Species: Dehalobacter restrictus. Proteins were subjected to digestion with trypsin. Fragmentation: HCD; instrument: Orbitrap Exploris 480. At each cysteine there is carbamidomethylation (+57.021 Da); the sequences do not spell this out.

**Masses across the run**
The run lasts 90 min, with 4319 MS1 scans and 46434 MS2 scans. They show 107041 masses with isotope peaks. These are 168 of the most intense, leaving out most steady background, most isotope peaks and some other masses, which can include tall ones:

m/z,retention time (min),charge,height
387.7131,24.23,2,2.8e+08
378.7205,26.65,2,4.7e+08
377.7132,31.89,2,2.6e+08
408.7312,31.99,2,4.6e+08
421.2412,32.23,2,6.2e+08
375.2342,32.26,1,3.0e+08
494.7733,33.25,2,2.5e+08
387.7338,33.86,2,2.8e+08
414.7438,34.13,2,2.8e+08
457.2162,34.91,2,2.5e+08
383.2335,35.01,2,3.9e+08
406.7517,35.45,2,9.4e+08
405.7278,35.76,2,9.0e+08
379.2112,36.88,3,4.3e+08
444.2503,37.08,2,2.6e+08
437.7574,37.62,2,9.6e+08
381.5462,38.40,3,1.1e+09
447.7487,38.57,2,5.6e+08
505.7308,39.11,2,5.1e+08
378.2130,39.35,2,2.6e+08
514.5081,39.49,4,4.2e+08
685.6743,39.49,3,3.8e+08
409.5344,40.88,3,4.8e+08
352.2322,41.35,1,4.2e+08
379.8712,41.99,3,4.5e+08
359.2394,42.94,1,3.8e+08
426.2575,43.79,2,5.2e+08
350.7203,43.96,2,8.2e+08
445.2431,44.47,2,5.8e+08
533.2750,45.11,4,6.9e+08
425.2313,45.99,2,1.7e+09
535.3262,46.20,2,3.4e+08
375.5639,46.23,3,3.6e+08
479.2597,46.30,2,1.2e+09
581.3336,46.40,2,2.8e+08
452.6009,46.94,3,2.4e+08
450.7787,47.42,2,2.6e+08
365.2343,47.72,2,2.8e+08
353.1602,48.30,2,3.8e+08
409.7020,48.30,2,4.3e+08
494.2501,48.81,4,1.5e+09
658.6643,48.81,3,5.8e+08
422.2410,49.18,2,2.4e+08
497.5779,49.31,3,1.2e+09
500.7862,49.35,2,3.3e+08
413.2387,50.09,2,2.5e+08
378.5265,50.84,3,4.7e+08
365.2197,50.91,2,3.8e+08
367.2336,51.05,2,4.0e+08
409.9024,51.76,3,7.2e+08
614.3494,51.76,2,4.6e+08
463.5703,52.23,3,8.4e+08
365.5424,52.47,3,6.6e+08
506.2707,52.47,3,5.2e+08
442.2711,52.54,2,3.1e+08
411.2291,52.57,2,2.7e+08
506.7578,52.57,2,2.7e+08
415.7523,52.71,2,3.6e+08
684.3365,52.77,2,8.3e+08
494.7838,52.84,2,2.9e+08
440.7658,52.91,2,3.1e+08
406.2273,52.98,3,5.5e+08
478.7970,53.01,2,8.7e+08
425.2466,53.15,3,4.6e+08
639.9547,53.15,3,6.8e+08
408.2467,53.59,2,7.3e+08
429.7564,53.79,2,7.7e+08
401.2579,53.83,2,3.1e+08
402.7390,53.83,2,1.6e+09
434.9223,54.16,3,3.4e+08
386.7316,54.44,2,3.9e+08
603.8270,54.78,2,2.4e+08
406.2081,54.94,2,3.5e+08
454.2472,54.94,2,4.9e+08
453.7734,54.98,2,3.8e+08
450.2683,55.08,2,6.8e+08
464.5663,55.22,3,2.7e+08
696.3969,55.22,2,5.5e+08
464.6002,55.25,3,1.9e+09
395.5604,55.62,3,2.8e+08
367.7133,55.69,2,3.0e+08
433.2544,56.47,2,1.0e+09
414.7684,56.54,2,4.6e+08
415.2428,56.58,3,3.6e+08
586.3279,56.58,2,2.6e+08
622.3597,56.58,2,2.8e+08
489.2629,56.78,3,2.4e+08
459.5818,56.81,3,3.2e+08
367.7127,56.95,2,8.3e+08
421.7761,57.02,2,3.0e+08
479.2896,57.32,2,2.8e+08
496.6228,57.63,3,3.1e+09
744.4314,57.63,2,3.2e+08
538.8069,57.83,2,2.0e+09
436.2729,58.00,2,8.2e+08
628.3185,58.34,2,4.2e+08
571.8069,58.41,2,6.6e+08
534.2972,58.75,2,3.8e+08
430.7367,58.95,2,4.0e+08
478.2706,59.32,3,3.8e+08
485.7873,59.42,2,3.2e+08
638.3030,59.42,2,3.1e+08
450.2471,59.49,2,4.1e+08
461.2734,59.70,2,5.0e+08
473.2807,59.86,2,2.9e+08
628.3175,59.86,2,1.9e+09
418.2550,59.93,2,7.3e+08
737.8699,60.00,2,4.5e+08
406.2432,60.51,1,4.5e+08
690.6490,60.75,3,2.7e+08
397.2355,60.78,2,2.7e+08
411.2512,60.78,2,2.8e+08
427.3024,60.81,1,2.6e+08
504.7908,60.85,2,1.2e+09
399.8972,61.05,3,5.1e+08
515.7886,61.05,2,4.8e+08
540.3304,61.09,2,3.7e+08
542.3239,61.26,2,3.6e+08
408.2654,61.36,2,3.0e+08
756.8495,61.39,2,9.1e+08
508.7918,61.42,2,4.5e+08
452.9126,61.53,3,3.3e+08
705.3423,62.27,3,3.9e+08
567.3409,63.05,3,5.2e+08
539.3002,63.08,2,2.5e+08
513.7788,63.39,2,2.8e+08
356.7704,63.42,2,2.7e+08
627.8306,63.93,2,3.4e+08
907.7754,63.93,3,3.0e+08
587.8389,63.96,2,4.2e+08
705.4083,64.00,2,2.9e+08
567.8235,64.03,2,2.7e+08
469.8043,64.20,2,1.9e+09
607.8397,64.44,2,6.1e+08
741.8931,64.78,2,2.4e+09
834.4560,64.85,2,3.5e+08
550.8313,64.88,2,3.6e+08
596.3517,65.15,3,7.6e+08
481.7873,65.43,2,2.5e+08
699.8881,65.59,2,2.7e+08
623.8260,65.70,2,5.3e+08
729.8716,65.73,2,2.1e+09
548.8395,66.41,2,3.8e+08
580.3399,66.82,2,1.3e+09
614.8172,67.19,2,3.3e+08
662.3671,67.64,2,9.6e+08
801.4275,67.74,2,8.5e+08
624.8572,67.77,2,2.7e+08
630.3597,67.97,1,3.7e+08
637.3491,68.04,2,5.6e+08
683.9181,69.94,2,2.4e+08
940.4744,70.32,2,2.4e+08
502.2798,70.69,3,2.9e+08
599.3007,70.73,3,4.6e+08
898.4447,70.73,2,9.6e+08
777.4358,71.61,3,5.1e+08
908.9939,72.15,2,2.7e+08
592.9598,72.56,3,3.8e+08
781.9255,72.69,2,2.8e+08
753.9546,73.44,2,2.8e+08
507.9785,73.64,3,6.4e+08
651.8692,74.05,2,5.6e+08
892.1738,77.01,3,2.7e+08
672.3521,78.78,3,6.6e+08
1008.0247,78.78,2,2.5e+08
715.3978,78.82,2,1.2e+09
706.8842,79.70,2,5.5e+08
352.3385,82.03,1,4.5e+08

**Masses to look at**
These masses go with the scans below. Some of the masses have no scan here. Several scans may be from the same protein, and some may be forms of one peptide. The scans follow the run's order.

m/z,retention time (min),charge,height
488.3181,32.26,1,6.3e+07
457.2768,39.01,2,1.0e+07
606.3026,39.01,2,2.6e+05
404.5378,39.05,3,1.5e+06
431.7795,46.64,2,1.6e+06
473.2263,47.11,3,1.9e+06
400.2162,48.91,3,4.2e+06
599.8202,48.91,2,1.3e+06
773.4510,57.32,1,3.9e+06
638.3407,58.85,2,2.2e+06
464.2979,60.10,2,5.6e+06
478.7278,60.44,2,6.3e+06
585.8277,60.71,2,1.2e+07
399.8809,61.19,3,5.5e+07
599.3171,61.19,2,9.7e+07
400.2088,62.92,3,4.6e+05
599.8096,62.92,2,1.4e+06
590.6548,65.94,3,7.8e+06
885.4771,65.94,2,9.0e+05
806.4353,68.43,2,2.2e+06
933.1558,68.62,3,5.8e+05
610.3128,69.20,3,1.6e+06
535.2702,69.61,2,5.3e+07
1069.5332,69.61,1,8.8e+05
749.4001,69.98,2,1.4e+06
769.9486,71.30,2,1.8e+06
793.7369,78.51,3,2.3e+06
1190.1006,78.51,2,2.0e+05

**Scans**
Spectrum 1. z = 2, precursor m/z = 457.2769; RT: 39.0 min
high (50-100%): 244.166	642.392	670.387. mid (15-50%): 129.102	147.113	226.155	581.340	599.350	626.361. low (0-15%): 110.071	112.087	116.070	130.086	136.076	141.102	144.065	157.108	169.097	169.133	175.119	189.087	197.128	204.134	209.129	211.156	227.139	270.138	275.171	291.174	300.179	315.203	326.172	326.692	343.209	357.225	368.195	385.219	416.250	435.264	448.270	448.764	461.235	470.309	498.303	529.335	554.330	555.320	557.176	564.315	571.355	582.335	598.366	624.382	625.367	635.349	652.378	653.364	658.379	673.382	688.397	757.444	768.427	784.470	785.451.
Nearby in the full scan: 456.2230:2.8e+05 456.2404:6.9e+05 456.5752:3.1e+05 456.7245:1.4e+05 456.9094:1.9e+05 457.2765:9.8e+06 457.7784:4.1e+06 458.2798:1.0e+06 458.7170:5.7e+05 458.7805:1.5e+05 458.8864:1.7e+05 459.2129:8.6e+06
Peptide: RVEITAPK
Match probability: 99%
Close rivals: none close
Ions assigned: 147.11: y1; 244.17: y2; 315.20: y3; 416.25: y4; 529.34: y5; 658.38: y6; 757.44: y7; 385.22: b3; 498.30: b4; 599.35: b5; 300.18: b5++; 670.39: b6; 129.10: y1-H2O; 130.09: y1-NH3; 226.16: y2-H2O; 227.14: y2-NH3; 368.20: b3-NH3; 581.34: b5-H2O; 291.17: b5-H2O++; 652.38: b6-H2O; 653.36: b6-NH3; 326.69: b6-H2O++; 357.23: a3; 470.31: a4; 571.36: a5; 642.39: a6; 448.27: prec-H2O++; 448.76: prec-NH3++; 141.10: int AP-CO; 169.10: int AP; 112.09: Imm-R-NH3

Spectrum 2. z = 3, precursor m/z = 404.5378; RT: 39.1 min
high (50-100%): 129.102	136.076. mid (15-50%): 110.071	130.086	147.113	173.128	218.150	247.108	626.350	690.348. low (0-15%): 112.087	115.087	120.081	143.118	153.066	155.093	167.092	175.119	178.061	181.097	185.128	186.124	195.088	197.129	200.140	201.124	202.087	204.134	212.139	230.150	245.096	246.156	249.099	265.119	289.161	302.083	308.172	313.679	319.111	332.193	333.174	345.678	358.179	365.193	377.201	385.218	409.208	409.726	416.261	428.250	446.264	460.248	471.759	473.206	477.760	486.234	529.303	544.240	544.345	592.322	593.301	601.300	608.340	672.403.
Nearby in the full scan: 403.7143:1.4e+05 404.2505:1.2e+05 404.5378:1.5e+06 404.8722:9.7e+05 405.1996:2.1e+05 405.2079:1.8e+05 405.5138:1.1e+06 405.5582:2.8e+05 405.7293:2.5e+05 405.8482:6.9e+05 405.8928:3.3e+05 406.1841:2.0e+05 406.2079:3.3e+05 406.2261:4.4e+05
Peptide: EYTKPM(ox)LDAK
Match probability: 99%
Close rivals: none close
Ions assigned: 147.11: y1; 218.15: y2; 333.17: y3; 167.09: y3++; 446.26: y4; 593.30: y5; 690.35: y6; 345.68: y6++; 409.73: y7++; 460.25: y8++; 129.10: y1-H2O; 130.09: y1-NH3; 200.14: y2-H2O; 201.12: y2-NH3; 428.25: y4-H2O; 626.35: y6-CH4SO; 313.68: y6-CH4SO++; 601.30: b5-H2O; 265.12: a2; 358.18: int PM(ox)L; 473.21: int PM(ox)LD; 544.24: int PM(ox)LDA; 136.08: Imm-Y

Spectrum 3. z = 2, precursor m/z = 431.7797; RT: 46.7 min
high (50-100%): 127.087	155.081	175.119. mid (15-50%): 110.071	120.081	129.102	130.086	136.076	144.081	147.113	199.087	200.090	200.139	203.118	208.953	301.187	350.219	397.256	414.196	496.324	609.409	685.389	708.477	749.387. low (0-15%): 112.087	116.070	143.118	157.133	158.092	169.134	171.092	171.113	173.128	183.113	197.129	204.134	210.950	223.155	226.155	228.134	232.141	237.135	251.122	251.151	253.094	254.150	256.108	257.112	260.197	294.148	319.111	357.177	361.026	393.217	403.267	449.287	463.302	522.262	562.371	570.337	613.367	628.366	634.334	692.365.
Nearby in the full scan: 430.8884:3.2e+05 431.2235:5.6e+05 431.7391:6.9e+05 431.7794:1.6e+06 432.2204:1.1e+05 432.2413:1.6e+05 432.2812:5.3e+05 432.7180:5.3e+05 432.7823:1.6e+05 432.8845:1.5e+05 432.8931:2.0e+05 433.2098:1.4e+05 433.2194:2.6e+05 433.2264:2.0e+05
Peptide: GPVLVHIK
Match probability: 99%
Close rivals: none close
Ions assigned: 147.11: y1; 260.20: y2; 397.26: y3; 496.32: y4; 609.41: y5; 708.48: y6; 403.27: y7++; 155.08: b2; 254.15: b3; 129.10: y1-H2O; 130.09: y1-NH3; 127.09: a2; 226.16: a3; 350.22: int LVH; 449.29: int VLVH; 463.30: int LVHI; 110.07: Imm-H
Likely interfering peptide: LGGLEVM(ox)K, 2+, precursor 431.74. Ions: 171.11: b2; 228.13: b3; 294.15: y2; 393.22: y3; 522.26: y4; 692.37: y6; 749.39: y7

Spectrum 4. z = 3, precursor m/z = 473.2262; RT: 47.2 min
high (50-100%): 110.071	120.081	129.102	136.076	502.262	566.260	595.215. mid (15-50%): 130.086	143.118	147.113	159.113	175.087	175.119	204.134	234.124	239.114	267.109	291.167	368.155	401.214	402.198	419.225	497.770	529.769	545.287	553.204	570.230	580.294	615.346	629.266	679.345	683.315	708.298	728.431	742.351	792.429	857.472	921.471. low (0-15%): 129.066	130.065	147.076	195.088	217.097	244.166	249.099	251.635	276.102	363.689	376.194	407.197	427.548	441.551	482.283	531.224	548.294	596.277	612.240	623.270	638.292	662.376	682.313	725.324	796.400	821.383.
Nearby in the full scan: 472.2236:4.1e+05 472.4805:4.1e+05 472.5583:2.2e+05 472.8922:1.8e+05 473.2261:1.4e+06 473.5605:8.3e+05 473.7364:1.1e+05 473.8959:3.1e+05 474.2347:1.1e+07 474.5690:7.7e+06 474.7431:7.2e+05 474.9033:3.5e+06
Peptide: SSQHIELTDMEK
Match probability: 90%
Close rivals: none close
Ions assigned: 147.11: y1; 407.20: y3; 623.27: y5; 682.31: b6; 129.10: y1-H2O; 130.09: y1-NH3; 147.08: a2; 110.07: Imm-H

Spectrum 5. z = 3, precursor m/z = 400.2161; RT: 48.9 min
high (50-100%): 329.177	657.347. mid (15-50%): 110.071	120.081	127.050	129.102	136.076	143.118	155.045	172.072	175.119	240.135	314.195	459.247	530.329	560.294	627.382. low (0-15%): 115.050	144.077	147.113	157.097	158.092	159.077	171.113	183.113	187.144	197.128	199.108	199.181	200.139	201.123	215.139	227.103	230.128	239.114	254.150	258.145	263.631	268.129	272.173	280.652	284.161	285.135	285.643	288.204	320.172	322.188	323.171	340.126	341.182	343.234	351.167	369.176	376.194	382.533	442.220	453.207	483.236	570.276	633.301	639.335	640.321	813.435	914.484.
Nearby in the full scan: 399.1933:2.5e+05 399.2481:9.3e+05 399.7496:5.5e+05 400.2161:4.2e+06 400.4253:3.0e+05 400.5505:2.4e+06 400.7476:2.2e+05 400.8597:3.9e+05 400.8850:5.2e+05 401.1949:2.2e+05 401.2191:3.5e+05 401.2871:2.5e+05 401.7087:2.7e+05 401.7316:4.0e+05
Peptide: GNLTGVPTHFR
Match probability: 99%
Close rivals: none close
Ions assigned: 175.12: y1; 322.19: y2; 459.25: y3; 230.13: y3++; 560.29: y4; 280.65: y4++; 657.35: y5; 329.18: y5++; 813.44: y7; 914.48: y8; 172.07: b2; 158.09: y1-NH3; 442.22: y3-NH3; 640.32: y5-NH3; 320.17: y5-H2O++; 155.05: b2-NH3; 268.13: b3-NH3; 369.18: b4-NH3; 144.08: a2; 129.10: int GV-CO; 157.10: int GV; 159.08: int TG; 171.11: int PT-CO; 187.14: int LT-CO; 197.13: int VP; 199.11: int PT; 215.14: int LT; 239.11: int TH; 240.14: int TGV-H2O; 254.15: int GVP; 258.15: int TGV; 285.14: int HF; 483.24: int PTHF; 110.07: Imm-H; 120.08: Imm-F

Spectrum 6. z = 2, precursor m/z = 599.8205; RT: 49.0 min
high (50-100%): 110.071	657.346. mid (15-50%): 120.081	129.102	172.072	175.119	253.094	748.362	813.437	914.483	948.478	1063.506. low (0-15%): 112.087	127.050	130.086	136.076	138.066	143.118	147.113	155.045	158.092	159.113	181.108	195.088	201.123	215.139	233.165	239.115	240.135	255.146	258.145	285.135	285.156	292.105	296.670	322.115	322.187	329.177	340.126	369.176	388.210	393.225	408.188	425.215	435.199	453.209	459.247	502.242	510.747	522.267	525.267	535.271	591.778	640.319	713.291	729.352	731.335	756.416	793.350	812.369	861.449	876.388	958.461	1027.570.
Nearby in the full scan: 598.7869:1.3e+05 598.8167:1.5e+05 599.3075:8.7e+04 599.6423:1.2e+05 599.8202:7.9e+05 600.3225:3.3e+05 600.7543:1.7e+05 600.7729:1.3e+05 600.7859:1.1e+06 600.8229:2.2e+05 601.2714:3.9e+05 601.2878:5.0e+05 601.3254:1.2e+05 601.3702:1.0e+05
Same neutral mass as scan 5, in a different charge state and at about the same time. Recurring here: scan 5's b2, y1, y2, y3, y5, y5++, y7 and y8.
Peptide: GNLTGVPTHFR
Match probability: 99%
Close rivals: none close
Ions assigned: 175.12: y1; 322.19: y2; 459.25: y3; 657.35: y5; 329.18: y5++; 756.42: y6; 813.44: y7; 914.48: y8; 1027.57: y9; 172.07: b2; 285.16: b3; 158.09: y1-NH3; 640.32: y5-NH3; 155.05: b2-NH3; 369.18: b4-NH3; 425.22: b5-H2O; 525.27: b6-NH3; 215.14: int LT; 239.12: int TH; 240.14: int TGV-H2O; 258.15: int TGV; 285.14: int HF; 110.07: Imm-H; 112.09: Imm-R-NH3; 120.08: Imm-F
Likely interfering peptide: HDSLPEEAFR, 2+, precursor 600.79. Ions: 253.09: b2; 340.13: b3; 393.23: y3; 453.21: b4; 522.27: y4; 748.36: y6; 861.45: y7; 948.48: y8; 1063.51: y9

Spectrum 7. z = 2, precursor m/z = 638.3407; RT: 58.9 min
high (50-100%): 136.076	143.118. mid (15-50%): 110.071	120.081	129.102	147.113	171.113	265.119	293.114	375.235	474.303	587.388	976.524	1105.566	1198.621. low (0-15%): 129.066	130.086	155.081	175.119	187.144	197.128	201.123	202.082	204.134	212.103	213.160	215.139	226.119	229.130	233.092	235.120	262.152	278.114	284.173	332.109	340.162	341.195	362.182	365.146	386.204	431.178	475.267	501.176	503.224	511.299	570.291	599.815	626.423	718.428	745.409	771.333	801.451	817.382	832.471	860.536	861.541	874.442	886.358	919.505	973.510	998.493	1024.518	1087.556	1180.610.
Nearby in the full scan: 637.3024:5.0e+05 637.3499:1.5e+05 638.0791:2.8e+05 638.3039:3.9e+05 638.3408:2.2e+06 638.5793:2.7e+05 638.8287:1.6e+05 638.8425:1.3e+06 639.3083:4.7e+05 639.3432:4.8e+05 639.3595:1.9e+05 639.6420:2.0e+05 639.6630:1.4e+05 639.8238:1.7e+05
Peptide: GIEGSNMLVLSR
Match probability: 99%
Close rivals: none close
Ions assigned: 175.12: y1; 262.15: y2; 375.24: y3; 474.30: y4; 587.39: y5; 718.43: y6; 832.47: y7; 919.51: y8; 976.52: y9; 1105.57: y10; 171.11: b2; 1087.56: y10-H2O; 143.12: a2
Likely interfering peptide: YEIPGGQYSNLKPQVESFGLGHK, 4+, precursor 637.83. Ions: 147.11: y1; 284.17: y2; 293.11: b2; 341.20: y3; 511.30: y5; 874.44: y8; 973.51: y9; 1198.62: y11

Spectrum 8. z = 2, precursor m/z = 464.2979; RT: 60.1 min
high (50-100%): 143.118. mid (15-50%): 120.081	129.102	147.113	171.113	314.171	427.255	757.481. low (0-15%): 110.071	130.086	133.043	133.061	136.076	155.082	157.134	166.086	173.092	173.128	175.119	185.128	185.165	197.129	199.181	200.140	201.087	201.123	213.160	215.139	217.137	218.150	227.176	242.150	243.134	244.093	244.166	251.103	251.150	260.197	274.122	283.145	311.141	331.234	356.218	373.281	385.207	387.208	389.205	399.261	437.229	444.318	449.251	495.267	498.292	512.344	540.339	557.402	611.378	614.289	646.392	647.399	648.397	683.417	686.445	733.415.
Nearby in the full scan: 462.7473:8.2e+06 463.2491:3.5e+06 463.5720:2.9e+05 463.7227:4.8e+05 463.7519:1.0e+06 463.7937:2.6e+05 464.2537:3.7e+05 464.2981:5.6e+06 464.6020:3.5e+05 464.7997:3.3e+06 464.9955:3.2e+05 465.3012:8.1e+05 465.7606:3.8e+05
Peptide: GIAEIIIAK
Match probability: 99%
Close rivals: none close
Ions assigned: 147.11: y1; 218.15: y2; 331.23: y3; 444.32: y4; 557.40: y5; 686.45: y6; 757.48: y7; 171.11: b2; 242.15: b3; 129.10: y1-H2O; 130.09: y1-NH3; 200.14: y2-H2O; 201.12: y2-NH3; 143.12: a2; 157.13: int IA-CO; 173.09: int AE-CO; 185.13: int IA; 199.18: int II-CO; 201.09: int AE; 215.14: int EI-CO; 227.18: int II; 243.13: int EI; 314.17: int IAE; 356.22: int EII; 427.26: int IAEI

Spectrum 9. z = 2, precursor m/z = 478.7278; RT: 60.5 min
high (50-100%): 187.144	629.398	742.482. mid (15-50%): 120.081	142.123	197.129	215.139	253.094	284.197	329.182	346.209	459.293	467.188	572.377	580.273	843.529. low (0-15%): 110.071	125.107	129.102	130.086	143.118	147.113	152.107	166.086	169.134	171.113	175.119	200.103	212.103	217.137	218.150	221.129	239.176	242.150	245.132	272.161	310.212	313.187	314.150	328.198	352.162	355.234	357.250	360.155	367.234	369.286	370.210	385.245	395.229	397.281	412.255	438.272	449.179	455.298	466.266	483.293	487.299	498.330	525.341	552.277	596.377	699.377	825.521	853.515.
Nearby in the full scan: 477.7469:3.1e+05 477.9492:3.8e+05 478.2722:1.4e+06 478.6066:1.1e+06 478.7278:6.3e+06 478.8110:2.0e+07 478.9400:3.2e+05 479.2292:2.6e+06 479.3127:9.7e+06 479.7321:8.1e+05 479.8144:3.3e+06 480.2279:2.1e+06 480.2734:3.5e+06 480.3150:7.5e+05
Peptide: DHVDIPNF
Match probability: 75%
Close rivals: none of these, 25%
Ions assigned: 166.09: y1; 253.09: b2; 352.16: b3; 467.19: b4; 580.27: b5; 360.16: y3-NH3; 449.18: b4-H2O; 552.28: a5; 110.07: Imm-H; 120.08: Imm-F

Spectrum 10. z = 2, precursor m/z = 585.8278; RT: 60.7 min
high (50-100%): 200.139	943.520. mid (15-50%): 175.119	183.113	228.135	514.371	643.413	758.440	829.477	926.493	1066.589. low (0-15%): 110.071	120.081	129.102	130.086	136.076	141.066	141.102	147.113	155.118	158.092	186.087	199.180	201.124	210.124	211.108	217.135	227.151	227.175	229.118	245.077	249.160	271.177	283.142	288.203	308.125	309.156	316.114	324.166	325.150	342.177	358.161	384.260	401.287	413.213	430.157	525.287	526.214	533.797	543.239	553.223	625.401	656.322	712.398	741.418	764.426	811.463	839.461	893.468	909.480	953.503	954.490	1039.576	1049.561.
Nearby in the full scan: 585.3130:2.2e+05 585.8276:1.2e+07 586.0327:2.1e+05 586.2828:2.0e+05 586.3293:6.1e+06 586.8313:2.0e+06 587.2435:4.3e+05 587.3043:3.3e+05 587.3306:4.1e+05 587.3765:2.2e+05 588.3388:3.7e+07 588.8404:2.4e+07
Peptide: NLNADELLIR
Match probability: 99%
Close rivals: none close
Ions assigned: 175.12: y1; 288.20: y2; 401.29: y3; 514.37: y4; 643.41: y5; 758.44: y6; 829.48: y7; 943.52: y8; 228.14: b2; 342.18: b3; 413.21: b4; 158.09: y1-NH3; 271.18: y2-NH3; 384.26: y3-NH3; 625.40: y5-H2O; 741.42: y6-NH3; 811.46: y7-H2O; 926.49: y8-NH3; 1039.58: y9-NH3; 210.12: b2-H2O; 211.11: b2-NH3; 324.17: b3-H2O; 325.15: b3-NH3; 200.14: a2; 186.09: int NA; 199.18: int LL-CO; 227.18: int LL; 245.08: int DE; 316.11: int ADE; 358.16: int DEL; 430.16: int NADE

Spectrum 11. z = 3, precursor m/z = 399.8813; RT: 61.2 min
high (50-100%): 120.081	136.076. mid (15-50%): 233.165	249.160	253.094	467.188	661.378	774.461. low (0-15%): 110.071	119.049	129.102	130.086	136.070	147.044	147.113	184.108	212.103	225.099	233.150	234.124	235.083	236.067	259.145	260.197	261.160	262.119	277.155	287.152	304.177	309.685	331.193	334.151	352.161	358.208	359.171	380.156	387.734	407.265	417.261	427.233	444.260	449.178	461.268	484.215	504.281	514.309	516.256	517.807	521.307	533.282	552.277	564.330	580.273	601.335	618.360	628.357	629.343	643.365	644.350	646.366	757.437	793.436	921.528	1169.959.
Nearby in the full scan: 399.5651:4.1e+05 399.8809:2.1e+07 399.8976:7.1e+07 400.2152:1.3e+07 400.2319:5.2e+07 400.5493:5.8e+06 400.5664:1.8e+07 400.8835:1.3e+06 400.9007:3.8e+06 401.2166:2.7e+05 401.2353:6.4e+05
Peptide: DHVDIPNFLK
Match probability: 99%
Close rivals: none close
Ions assigned: 147.11: y1; 260.20: y2; 407.27: y3; 521.31: y4; 261.16: y4++; 618.36: y5; 309.69: y5++; 253.09: b2; 352.16: b3; 467.19: b4; 580.27: b5; 129.10: y1-H2O; 130.09: y1-NH3; 504.28: y4-NH3; 601.34: y5-NH3; 235.08: b2-H2O; 334.15: b3-H2O; 449.18: b4-H2O; 225.10: a2; 552.28: a5; 359.17: int PNF; 110.07: Imm-H; 120.08: Imm-F

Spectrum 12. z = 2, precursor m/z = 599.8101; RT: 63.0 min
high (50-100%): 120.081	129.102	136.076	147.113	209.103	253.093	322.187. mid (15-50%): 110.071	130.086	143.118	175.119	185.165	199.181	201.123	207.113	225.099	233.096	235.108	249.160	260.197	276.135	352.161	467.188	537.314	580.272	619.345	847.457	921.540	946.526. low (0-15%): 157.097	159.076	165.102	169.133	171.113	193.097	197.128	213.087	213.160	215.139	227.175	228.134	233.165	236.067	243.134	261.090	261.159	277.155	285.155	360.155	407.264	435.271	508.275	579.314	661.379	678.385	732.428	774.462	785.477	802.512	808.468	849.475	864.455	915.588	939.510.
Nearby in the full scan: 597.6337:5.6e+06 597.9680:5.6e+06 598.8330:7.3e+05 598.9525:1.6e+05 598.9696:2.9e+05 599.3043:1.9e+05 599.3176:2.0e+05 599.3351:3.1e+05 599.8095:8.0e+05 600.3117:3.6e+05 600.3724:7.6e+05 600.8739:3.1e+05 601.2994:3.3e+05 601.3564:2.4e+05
Against scan 11, the neutral mass is about 0.98 Da heavier. The peaks in common include scan 11's b2, b3, b4, b5, y1, y2 and y3. Shifted by that mass: scan 11's y5 to 619.35.
Peptide: DHVDIPN(deam)FLK
Match probability: 98%
Close rivals: none close
Ions assigned: 147.11: y1; 260.20: y2; 407.26: y3; 619.35: y5; 732.43: y6; 847.46: y7; 946.53: y8; 253.09: b2; 352.16: b3; 467.19: b4; 580.27: b5; 129.10: y1-H2O; 130.09: y1-NH3; 225.10: a2; 360.16: int PN(deam)F; 110.07: Imm-H; 120.08: Imm-F

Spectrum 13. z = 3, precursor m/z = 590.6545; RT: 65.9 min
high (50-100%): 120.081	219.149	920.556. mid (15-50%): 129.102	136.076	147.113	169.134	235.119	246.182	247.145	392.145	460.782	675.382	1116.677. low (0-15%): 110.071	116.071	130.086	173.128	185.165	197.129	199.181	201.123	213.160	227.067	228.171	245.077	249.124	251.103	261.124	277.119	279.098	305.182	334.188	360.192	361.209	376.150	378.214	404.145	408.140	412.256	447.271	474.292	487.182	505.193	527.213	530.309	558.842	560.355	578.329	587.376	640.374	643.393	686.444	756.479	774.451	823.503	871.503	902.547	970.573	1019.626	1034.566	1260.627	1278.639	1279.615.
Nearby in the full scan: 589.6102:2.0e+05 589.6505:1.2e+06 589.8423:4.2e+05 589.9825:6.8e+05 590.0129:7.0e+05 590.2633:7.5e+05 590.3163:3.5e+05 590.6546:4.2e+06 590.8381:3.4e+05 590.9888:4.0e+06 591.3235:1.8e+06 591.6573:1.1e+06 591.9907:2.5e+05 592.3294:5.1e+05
Peptide: VFEDYPVPHVLIDVK
Match probability: 99%
Close rivals: none close
Ions assigned: 147.11: y1; 246.18: y2; 361.21: y3; 474.29: y4; 587.38: y5; 686.44: y6; 823.50: y7; 412.26: y7++; 920.56: y8; 460.78: y8++; 1019.63: y9; 1116.68: y10; 558.84: y10++; 640.37: y11++; 247.15: b2; 129.10: y1-H2O; 130.09: y1-NH3; 228.17: y2-H2O; 902.55: y8-H2O; 219.15: a2; 169.13: int PV-CO; 185.17: int VL-CO; 197.13: int PV; 213.16: int VL; 227.07: int ED-H2O; 235.12: int PH; 245.08: int ED; 249.12: int FE-CO; 251.10: int DY-CO; 261.12: int YP; 277.12: int FE; 279.10: int DY; 334.19: int VPH; 360.19: int YPV; 376.15: int DYP; 392.15: int FED; 408.14: int EDY; 447.27: int PHVL; 505.19: int EDYP; 530.31: int PVPHV; 560.36: int PHVLI; 643.39: int PVPHVL; 675.38: int PHVLID; 110.07: Imm-H; 120.08: Imm-F; 136.08: Imm-Y

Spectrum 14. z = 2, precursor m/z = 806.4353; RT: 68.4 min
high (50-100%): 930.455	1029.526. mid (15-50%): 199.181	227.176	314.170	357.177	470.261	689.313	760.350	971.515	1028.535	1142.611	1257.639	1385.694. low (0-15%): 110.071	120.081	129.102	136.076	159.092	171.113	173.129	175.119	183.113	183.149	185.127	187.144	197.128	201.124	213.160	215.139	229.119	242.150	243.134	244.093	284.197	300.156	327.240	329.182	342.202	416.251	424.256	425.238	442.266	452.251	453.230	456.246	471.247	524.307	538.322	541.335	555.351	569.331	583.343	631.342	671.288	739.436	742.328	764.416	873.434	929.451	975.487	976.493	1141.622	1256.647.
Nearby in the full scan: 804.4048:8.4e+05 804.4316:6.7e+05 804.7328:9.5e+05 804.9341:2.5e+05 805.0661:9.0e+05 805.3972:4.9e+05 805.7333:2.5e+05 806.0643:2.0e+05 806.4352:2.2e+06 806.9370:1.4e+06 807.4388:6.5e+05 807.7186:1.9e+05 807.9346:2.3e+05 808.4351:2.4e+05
Peptide: EILDLGPGSVVELDR
Match probability: 90%
Close rivals: none close
Ions assigned: 175.12: y1; 631.34: y5; 971.52: y9; 1028.54: y10; 1141.62: y11; 1256.65: y12; 243.13: b2; 471.25: b4; 453.23: b4-H2O; 215.14: a2

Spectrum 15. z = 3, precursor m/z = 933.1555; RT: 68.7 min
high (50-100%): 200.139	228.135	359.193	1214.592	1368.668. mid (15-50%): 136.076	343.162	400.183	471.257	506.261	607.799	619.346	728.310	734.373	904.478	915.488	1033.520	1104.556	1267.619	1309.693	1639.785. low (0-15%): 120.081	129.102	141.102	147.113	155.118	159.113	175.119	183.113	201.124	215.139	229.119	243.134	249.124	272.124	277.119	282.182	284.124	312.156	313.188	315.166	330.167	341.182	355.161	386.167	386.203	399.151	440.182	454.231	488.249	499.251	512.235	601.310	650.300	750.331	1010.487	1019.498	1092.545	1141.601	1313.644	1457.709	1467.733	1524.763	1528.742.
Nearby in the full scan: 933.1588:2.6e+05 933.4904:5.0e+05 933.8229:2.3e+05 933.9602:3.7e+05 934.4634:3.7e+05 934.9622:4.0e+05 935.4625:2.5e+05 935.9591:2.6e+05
Peptide: LESIGGIGTISQIAGSVPSAANVEHYAR
Match probability: 90%
Close rivals: none close
Ions assigned: 175.12: y1; 1214.59: y11; 607.80: y11++; 1313.64: y12; 1457.71: y14; 1528.74: y15; 243.13: b2; 330.17: b3; 312.16: b3-H2O; 215.14: a2; 136.08: Imm-Y

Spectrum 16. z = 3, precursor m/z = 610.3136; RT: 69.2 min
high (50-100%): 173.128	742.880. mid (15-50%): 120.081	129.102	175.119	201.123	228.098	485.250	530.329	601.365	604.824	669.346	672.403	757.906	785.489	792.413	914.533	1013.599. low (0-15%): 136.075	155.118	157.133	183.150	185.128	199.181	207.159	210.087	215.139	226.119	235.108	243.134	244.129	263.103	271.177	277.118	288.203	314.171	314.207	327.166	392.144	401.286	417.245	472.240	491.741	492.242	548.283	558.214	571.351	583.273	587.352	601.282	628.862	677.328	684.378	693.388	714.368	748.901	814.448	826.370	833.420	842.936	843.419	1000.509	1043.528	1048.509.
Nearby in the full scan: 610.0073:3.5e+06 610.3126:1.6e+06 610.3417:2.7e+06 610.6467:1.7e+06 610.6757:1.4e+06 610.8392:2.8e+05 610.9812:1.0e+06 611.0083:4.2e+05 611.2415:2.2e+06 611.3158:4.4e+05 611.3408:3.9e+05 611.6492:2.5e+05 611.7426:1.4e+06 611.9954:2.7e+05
Peptide: GSTVFEILRPEDFYR
Match probability: 99%
Close rivals: none close
Ions assigned: 175.12: y1; 485.25: y3; 826.37: y6; 491.74: y7++; 548.28: y8++; 604.82: y9++; 669.35: y10++; 742.88: y11++; 792.41: y12++; 842.94: y13++; 492.24: b5; 228.10: b3-H2O; 327.17: b4-H2O; 392.14: int EDF; 120.08: Imm-F; 136.08: Imm-Y

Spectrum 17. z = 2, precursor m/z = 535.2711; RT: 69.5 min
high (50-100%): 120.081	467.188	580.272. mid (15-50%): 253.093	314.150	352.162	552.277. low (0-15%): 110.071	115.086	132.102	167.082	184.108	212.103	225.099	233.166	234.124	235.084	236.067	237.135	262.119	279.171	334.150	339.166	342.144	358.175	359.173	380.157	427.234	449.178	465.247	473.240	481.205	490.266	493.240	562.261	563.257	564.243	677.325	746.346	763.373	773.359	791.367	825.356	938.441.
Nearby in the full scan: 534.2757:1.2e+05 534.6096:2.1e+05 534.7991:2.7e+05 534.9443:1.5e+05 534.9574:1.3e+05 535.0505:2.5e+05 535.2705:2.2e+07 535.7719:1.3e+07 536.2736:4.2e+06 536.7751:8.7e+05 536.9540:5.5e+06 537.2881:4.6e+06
Against scan 11, this peptide measures about 128.09 Da lighter. Recurring here: scan 11's b2, b3, b4 and b5. Moved by the same mass: that scan's y2 to 132.10 (y1 here), y3 to 279.17 (y2 here), y5 to 490.27 (y4 here).
Peptide: DHVDIPNFL
Match probability: 99%
Close rivals: none close
Ions assigned: 132.10: y1; 279.17: y2; 490.27: y4; 253.09: b2; 352.16: b3; 467.19: b4; 580.27: b5; 677.33: b6; 339.17: b6++; 791.37: b7; 938.44: b8; 473.24: y4-NH3; 235.08: b2-H2O; 334.15: b3-H2O; 449.18: b4-H2O; 562.26: b5-H2O; 773.36: b7-H2O; 225.10: a2; 552.28: a5; 763.37: a7; 184.11: int PN-CO; 212.10: int PN; 234.12: int NF-CO; 237.14: int HV; 262.12: int NF; 359.17: int PNF; 465.25: int HVDI; 110.07: Imm-H; 120.08: Imm-F

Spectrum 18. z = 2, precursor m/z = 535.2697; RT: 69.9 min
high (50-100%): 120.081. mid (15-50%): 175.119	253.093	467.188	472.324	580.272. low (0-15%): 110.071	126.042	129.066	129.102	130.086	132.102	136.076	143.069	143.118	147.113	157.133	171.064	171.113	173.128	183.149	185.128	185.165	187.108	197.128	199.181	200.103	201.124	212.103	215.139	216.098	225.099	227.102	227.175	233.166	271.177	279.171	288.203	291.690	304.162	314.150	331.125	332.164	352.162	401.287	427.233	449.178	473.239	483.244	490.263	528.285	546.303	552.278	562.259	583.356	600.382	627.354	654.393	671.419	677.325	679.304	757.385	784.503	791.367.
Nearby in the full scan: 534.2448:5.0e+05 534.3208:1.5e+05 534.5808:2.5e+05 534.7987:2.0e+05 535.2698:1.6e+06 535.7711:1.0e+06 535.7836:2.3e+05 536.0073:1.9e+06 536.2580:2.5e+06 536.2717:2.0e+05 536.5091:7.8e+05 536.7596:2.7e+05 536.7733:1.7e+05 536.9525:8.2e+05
The same precursor as scan 17 and at about the same time. Recurring here: scan 17's b3, b4, b5, b6, b7, y1, y2 and y4.
Peptide: DHVDIPNFL
Match probability: 99%
Close rivals: none close
Ions assigned: 132.10: y1; 279.17: y2; 490.26: y4; 253.09: b2; 352.16: b3; 467.19: b4; 580.27: b5; 677.33: b6; 791.37: b7; 473.24: y4-NH3; 449.18: b4-H2O; 562.26: b5-H2O; 225.10: a2; 552.28: a5; 212.10: int PN; 110.07: Imm-H; 120.08: Imm-F

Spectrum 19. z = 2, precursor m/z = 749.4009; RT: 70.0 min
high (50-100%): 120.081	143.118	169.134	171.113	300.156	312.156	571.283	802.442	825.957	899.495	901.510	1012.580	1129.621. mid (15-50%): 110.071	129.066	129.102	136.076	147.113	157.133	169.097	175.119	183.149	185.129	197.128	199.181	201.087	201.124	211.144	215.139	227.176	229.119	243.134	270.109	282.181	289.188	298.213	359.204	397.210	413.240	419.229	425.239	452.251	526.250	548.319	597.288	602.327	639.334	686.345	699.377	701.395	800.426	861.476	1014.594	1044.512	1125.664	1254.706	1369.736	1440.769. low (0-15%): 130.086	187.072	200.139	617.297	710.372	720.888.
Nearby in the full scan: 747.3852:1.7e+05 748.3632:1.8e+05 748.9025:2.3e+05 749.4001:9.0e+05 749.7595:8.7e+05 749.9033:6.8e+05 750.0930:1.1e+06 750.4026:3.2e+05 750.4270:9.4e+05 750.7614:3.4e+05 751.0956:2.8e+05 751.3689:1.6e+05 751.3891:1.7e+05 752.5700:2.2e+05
Peptide: GDPVDLVTVAENLR
Match probability: 99%
Close rivals: none close
Ions assigned: 175.12: y1; 602.33: y5; 701.40: y6; 802.44: y7; 901.51: y8; 1014.59: y9; 1129.62: y10; 1440.77: y13; 720.89: y13++; 270.11: b3; 597.29: b6; 312.16: int DPV; 425.24: int PVDL
Likely interfering peptide: AVEIIAPLADEIIVTKPDSPR, 3+, precursor 749.76. Ions: 171.11: b2; 300.16: b3; 359.20: y3; 413.24: b4; 571.28: y5; 699.38: y6; 800.43: y7; 899.50: y8; 1012.58: y9; 1125.66: y10; 1254.71: y11; 1369.74: y12

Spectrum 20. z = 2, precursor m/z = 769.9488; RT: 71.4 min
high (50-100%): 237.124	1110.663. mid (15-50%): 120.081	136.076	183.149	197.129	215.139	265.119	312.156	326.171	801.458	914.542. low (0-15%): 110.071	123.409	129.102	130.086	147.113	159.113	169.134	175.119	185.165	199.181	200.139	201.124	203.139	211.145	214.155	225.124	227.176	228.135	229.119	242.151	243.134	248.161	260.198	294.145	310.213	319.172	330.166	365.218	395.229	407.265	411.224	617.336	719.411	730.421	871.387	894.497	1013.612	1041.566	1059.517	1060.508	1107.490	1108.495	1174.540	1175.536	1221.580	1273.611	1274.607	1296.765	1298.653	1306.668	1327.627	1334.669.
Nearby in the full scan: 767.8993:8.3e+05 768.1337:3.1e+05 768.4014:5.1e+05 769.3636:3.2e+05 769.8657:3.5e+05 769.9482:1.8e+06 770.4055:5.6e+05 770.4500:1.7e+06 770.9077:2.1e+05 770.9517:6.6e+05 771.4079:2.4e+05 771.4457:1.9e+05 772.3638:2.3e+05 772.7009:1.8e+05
Peptide: ELSVPVIALSQLNR
Match probability: 99%
Close rivals: none close
Ions assigned: 175.12: y1; 617.34: y5; 730.42: y6; 801.46: y7; 914.54: y8; 1013.61: y9; 1110.66: y10; 1296.77: y12; 243.13: b2; 330.17: b3; 225.12: b2-H2O; 312.16: b3-H2O; 411.22: b4-H2O; 215.14: a2; 310.21: int PVI

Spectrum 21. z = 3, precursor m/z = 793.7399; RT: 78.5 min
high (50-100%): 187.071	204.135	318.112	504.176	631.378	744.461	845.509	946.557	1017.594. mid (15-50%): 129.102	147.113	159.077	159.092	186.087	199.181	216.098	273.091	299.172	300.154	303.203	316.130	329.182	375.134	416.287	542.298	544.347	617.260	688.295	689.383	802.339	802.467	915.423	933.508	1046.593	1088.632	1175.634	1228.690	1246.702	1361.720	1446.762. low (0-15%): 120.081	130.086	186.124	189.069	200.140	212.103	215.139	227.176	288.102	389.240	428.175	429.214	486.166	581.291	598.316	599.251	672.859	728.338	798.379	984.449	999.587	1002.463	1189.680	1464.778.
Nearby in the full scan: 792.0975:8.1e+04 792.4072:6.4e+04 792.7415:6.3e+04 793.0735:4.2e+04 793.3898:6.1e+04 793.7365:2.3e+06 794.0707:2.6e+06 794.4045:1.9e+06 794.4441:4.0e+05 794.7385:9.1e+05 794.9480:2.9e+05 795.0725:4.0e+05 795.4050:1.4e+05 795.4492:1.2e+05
Peptide: DAMGEIANISMGTAATTLSQLVGK
Match probability: 90%
Close rivals: none close
Ions assigned: 147.11: y1; 204.14: y2; 303.20: y3; 416.29: y4; 544.35: y5; 631.38: y6; 744.46: y7; 845.51: y8; 946.56: y9; 1017.59: y10; 1088.63: y11; 1189.68: y12; 1246.70: y13; 1464.78: y15; 187.07: b2; 318.11: b3; 375.13: b4; 504.18: b5; 617.26: b6; 688.30: b7; 802.34: b8; 915.42: b9; 1002.46: b10; 129.10: y1-H2O; 130.09: y1-NH3; 186.12: y2-H2O; 999.59: y10-H2O; 1228.69: y13-H2O; 1446.76: y15-H2O; 486.17: b5-H2O; 599.25: b6-H2O; 984.45: b10-H2O; 159.08: a2; 186.09: int AN; 189.07: int MG; 215.14: int TL; 216.10: int SQ; 299.17: int IAN; 300.15: int GEI; 329.18: int LSQ
Likely interfering peptide: ILWELMINSVIEK, 2+, precursor 794.44. Ions: 227.18: b2; 389.24: y3; 542.30: b4; 689.38: y6; 802.47: y7; 933.51: y8; 1046.59: y9; 1175.63: y10; 1361.72: y11

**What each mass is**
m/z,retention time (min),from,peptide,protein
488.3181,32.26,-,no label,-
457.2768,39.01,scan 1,RVEITAPK,fliY
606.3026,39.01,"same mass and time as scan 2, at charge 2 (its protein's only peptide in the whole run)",EYTKPM(ox)LDAK,Uncharacterized protein (A0A857DKH7) (rests on one peptide)
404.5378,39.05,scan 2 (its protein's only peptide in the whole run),EYTKPM(ox)LDAK,Uncharacterized protein (A0A857DKH7) (rests on one peptide)
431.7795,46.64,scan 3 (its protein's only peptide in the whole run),GPVLVHIK,dxs (rests on one peptide)
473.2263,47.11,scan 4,SSQHIELTDMEK,fliY
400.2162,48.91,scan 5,GNLTGVPTHFR,dnaB
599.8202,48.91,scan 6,GNLTGVPTHFR,dnaB
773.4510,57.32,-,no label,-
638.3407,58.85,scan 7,GIEGSNMLVLSR,fliY
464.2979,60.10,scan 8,GIAEIIIAK,dnaB
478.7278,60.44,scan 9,DHVDIPNF (uncertain),"ftsZ, if the peptide is right"
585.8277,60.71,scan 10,NLNADELLIR,fliY
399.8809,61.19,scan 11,DHVDIPNFLK,ftsZ
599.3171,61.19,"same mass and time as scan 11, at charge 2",DHVDIPNFLK,ftsZ
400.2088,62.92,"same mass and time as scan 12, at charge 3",DHVDIPN(deam)FLK,ftsZ
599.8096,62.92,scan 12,DHVDIPN(deam)FLK,ftsZ
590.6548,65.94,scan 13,VFEDYPVPHVLIDVK,fliY
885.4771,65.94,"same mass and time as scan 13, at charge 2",VFEDYPVPHVLIDVK,fliY
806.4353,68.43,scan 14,EILDLGPGSVVELDR,fliY
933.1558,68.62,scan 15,LESIGGIGTISQIAGSVPSAANVEHYAR,dnaB
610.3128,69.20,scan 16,GSTVFEILRPEDFYR,dnaB
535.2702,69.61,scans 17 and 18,DHVDIPNFL,ftsZ
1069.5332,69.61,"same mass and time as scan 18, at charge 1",DHVDIPNFL,ftsZ
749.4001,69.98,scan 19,GDPVDLVTVAENLR,dnaB
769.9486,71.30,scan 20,ELSVPVIALSQLNR,dnaB
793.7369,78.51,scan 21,DAMGEIANISMGTAATTLSQLVGK,fliY
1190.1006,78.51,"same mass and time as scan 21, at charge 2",DAMGEIANISMGTAATTLSQLVGK,fliY

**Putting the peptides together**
- Scans 1, 4, 7, 10, 13, 14 and 21: 7 peptides of Flagellar motor switch phosphatase FliY (fliY, A0A857DLH7). These scans cover residues 33-76, 85-99, 103-114, 189-198 and 336-350 of its 395 residues.
- Scans 5, 6, 8, 15, 16, 19 and 20: 6 peptides of Replicative DNA helicase (dnaB, A0A857DN87). These scans cover residues 28-42, 59-72, 77-104, 178-188, 348-361 and 406-414 of its 442 residues.
- Scans 11, 12, 17 and 18: 2 peptides of Cell division protein FtsZ (ftsZ, A0A857DJR7). These scans cover residues 342-351 of its 354 residues. Scan 9 may belong here too.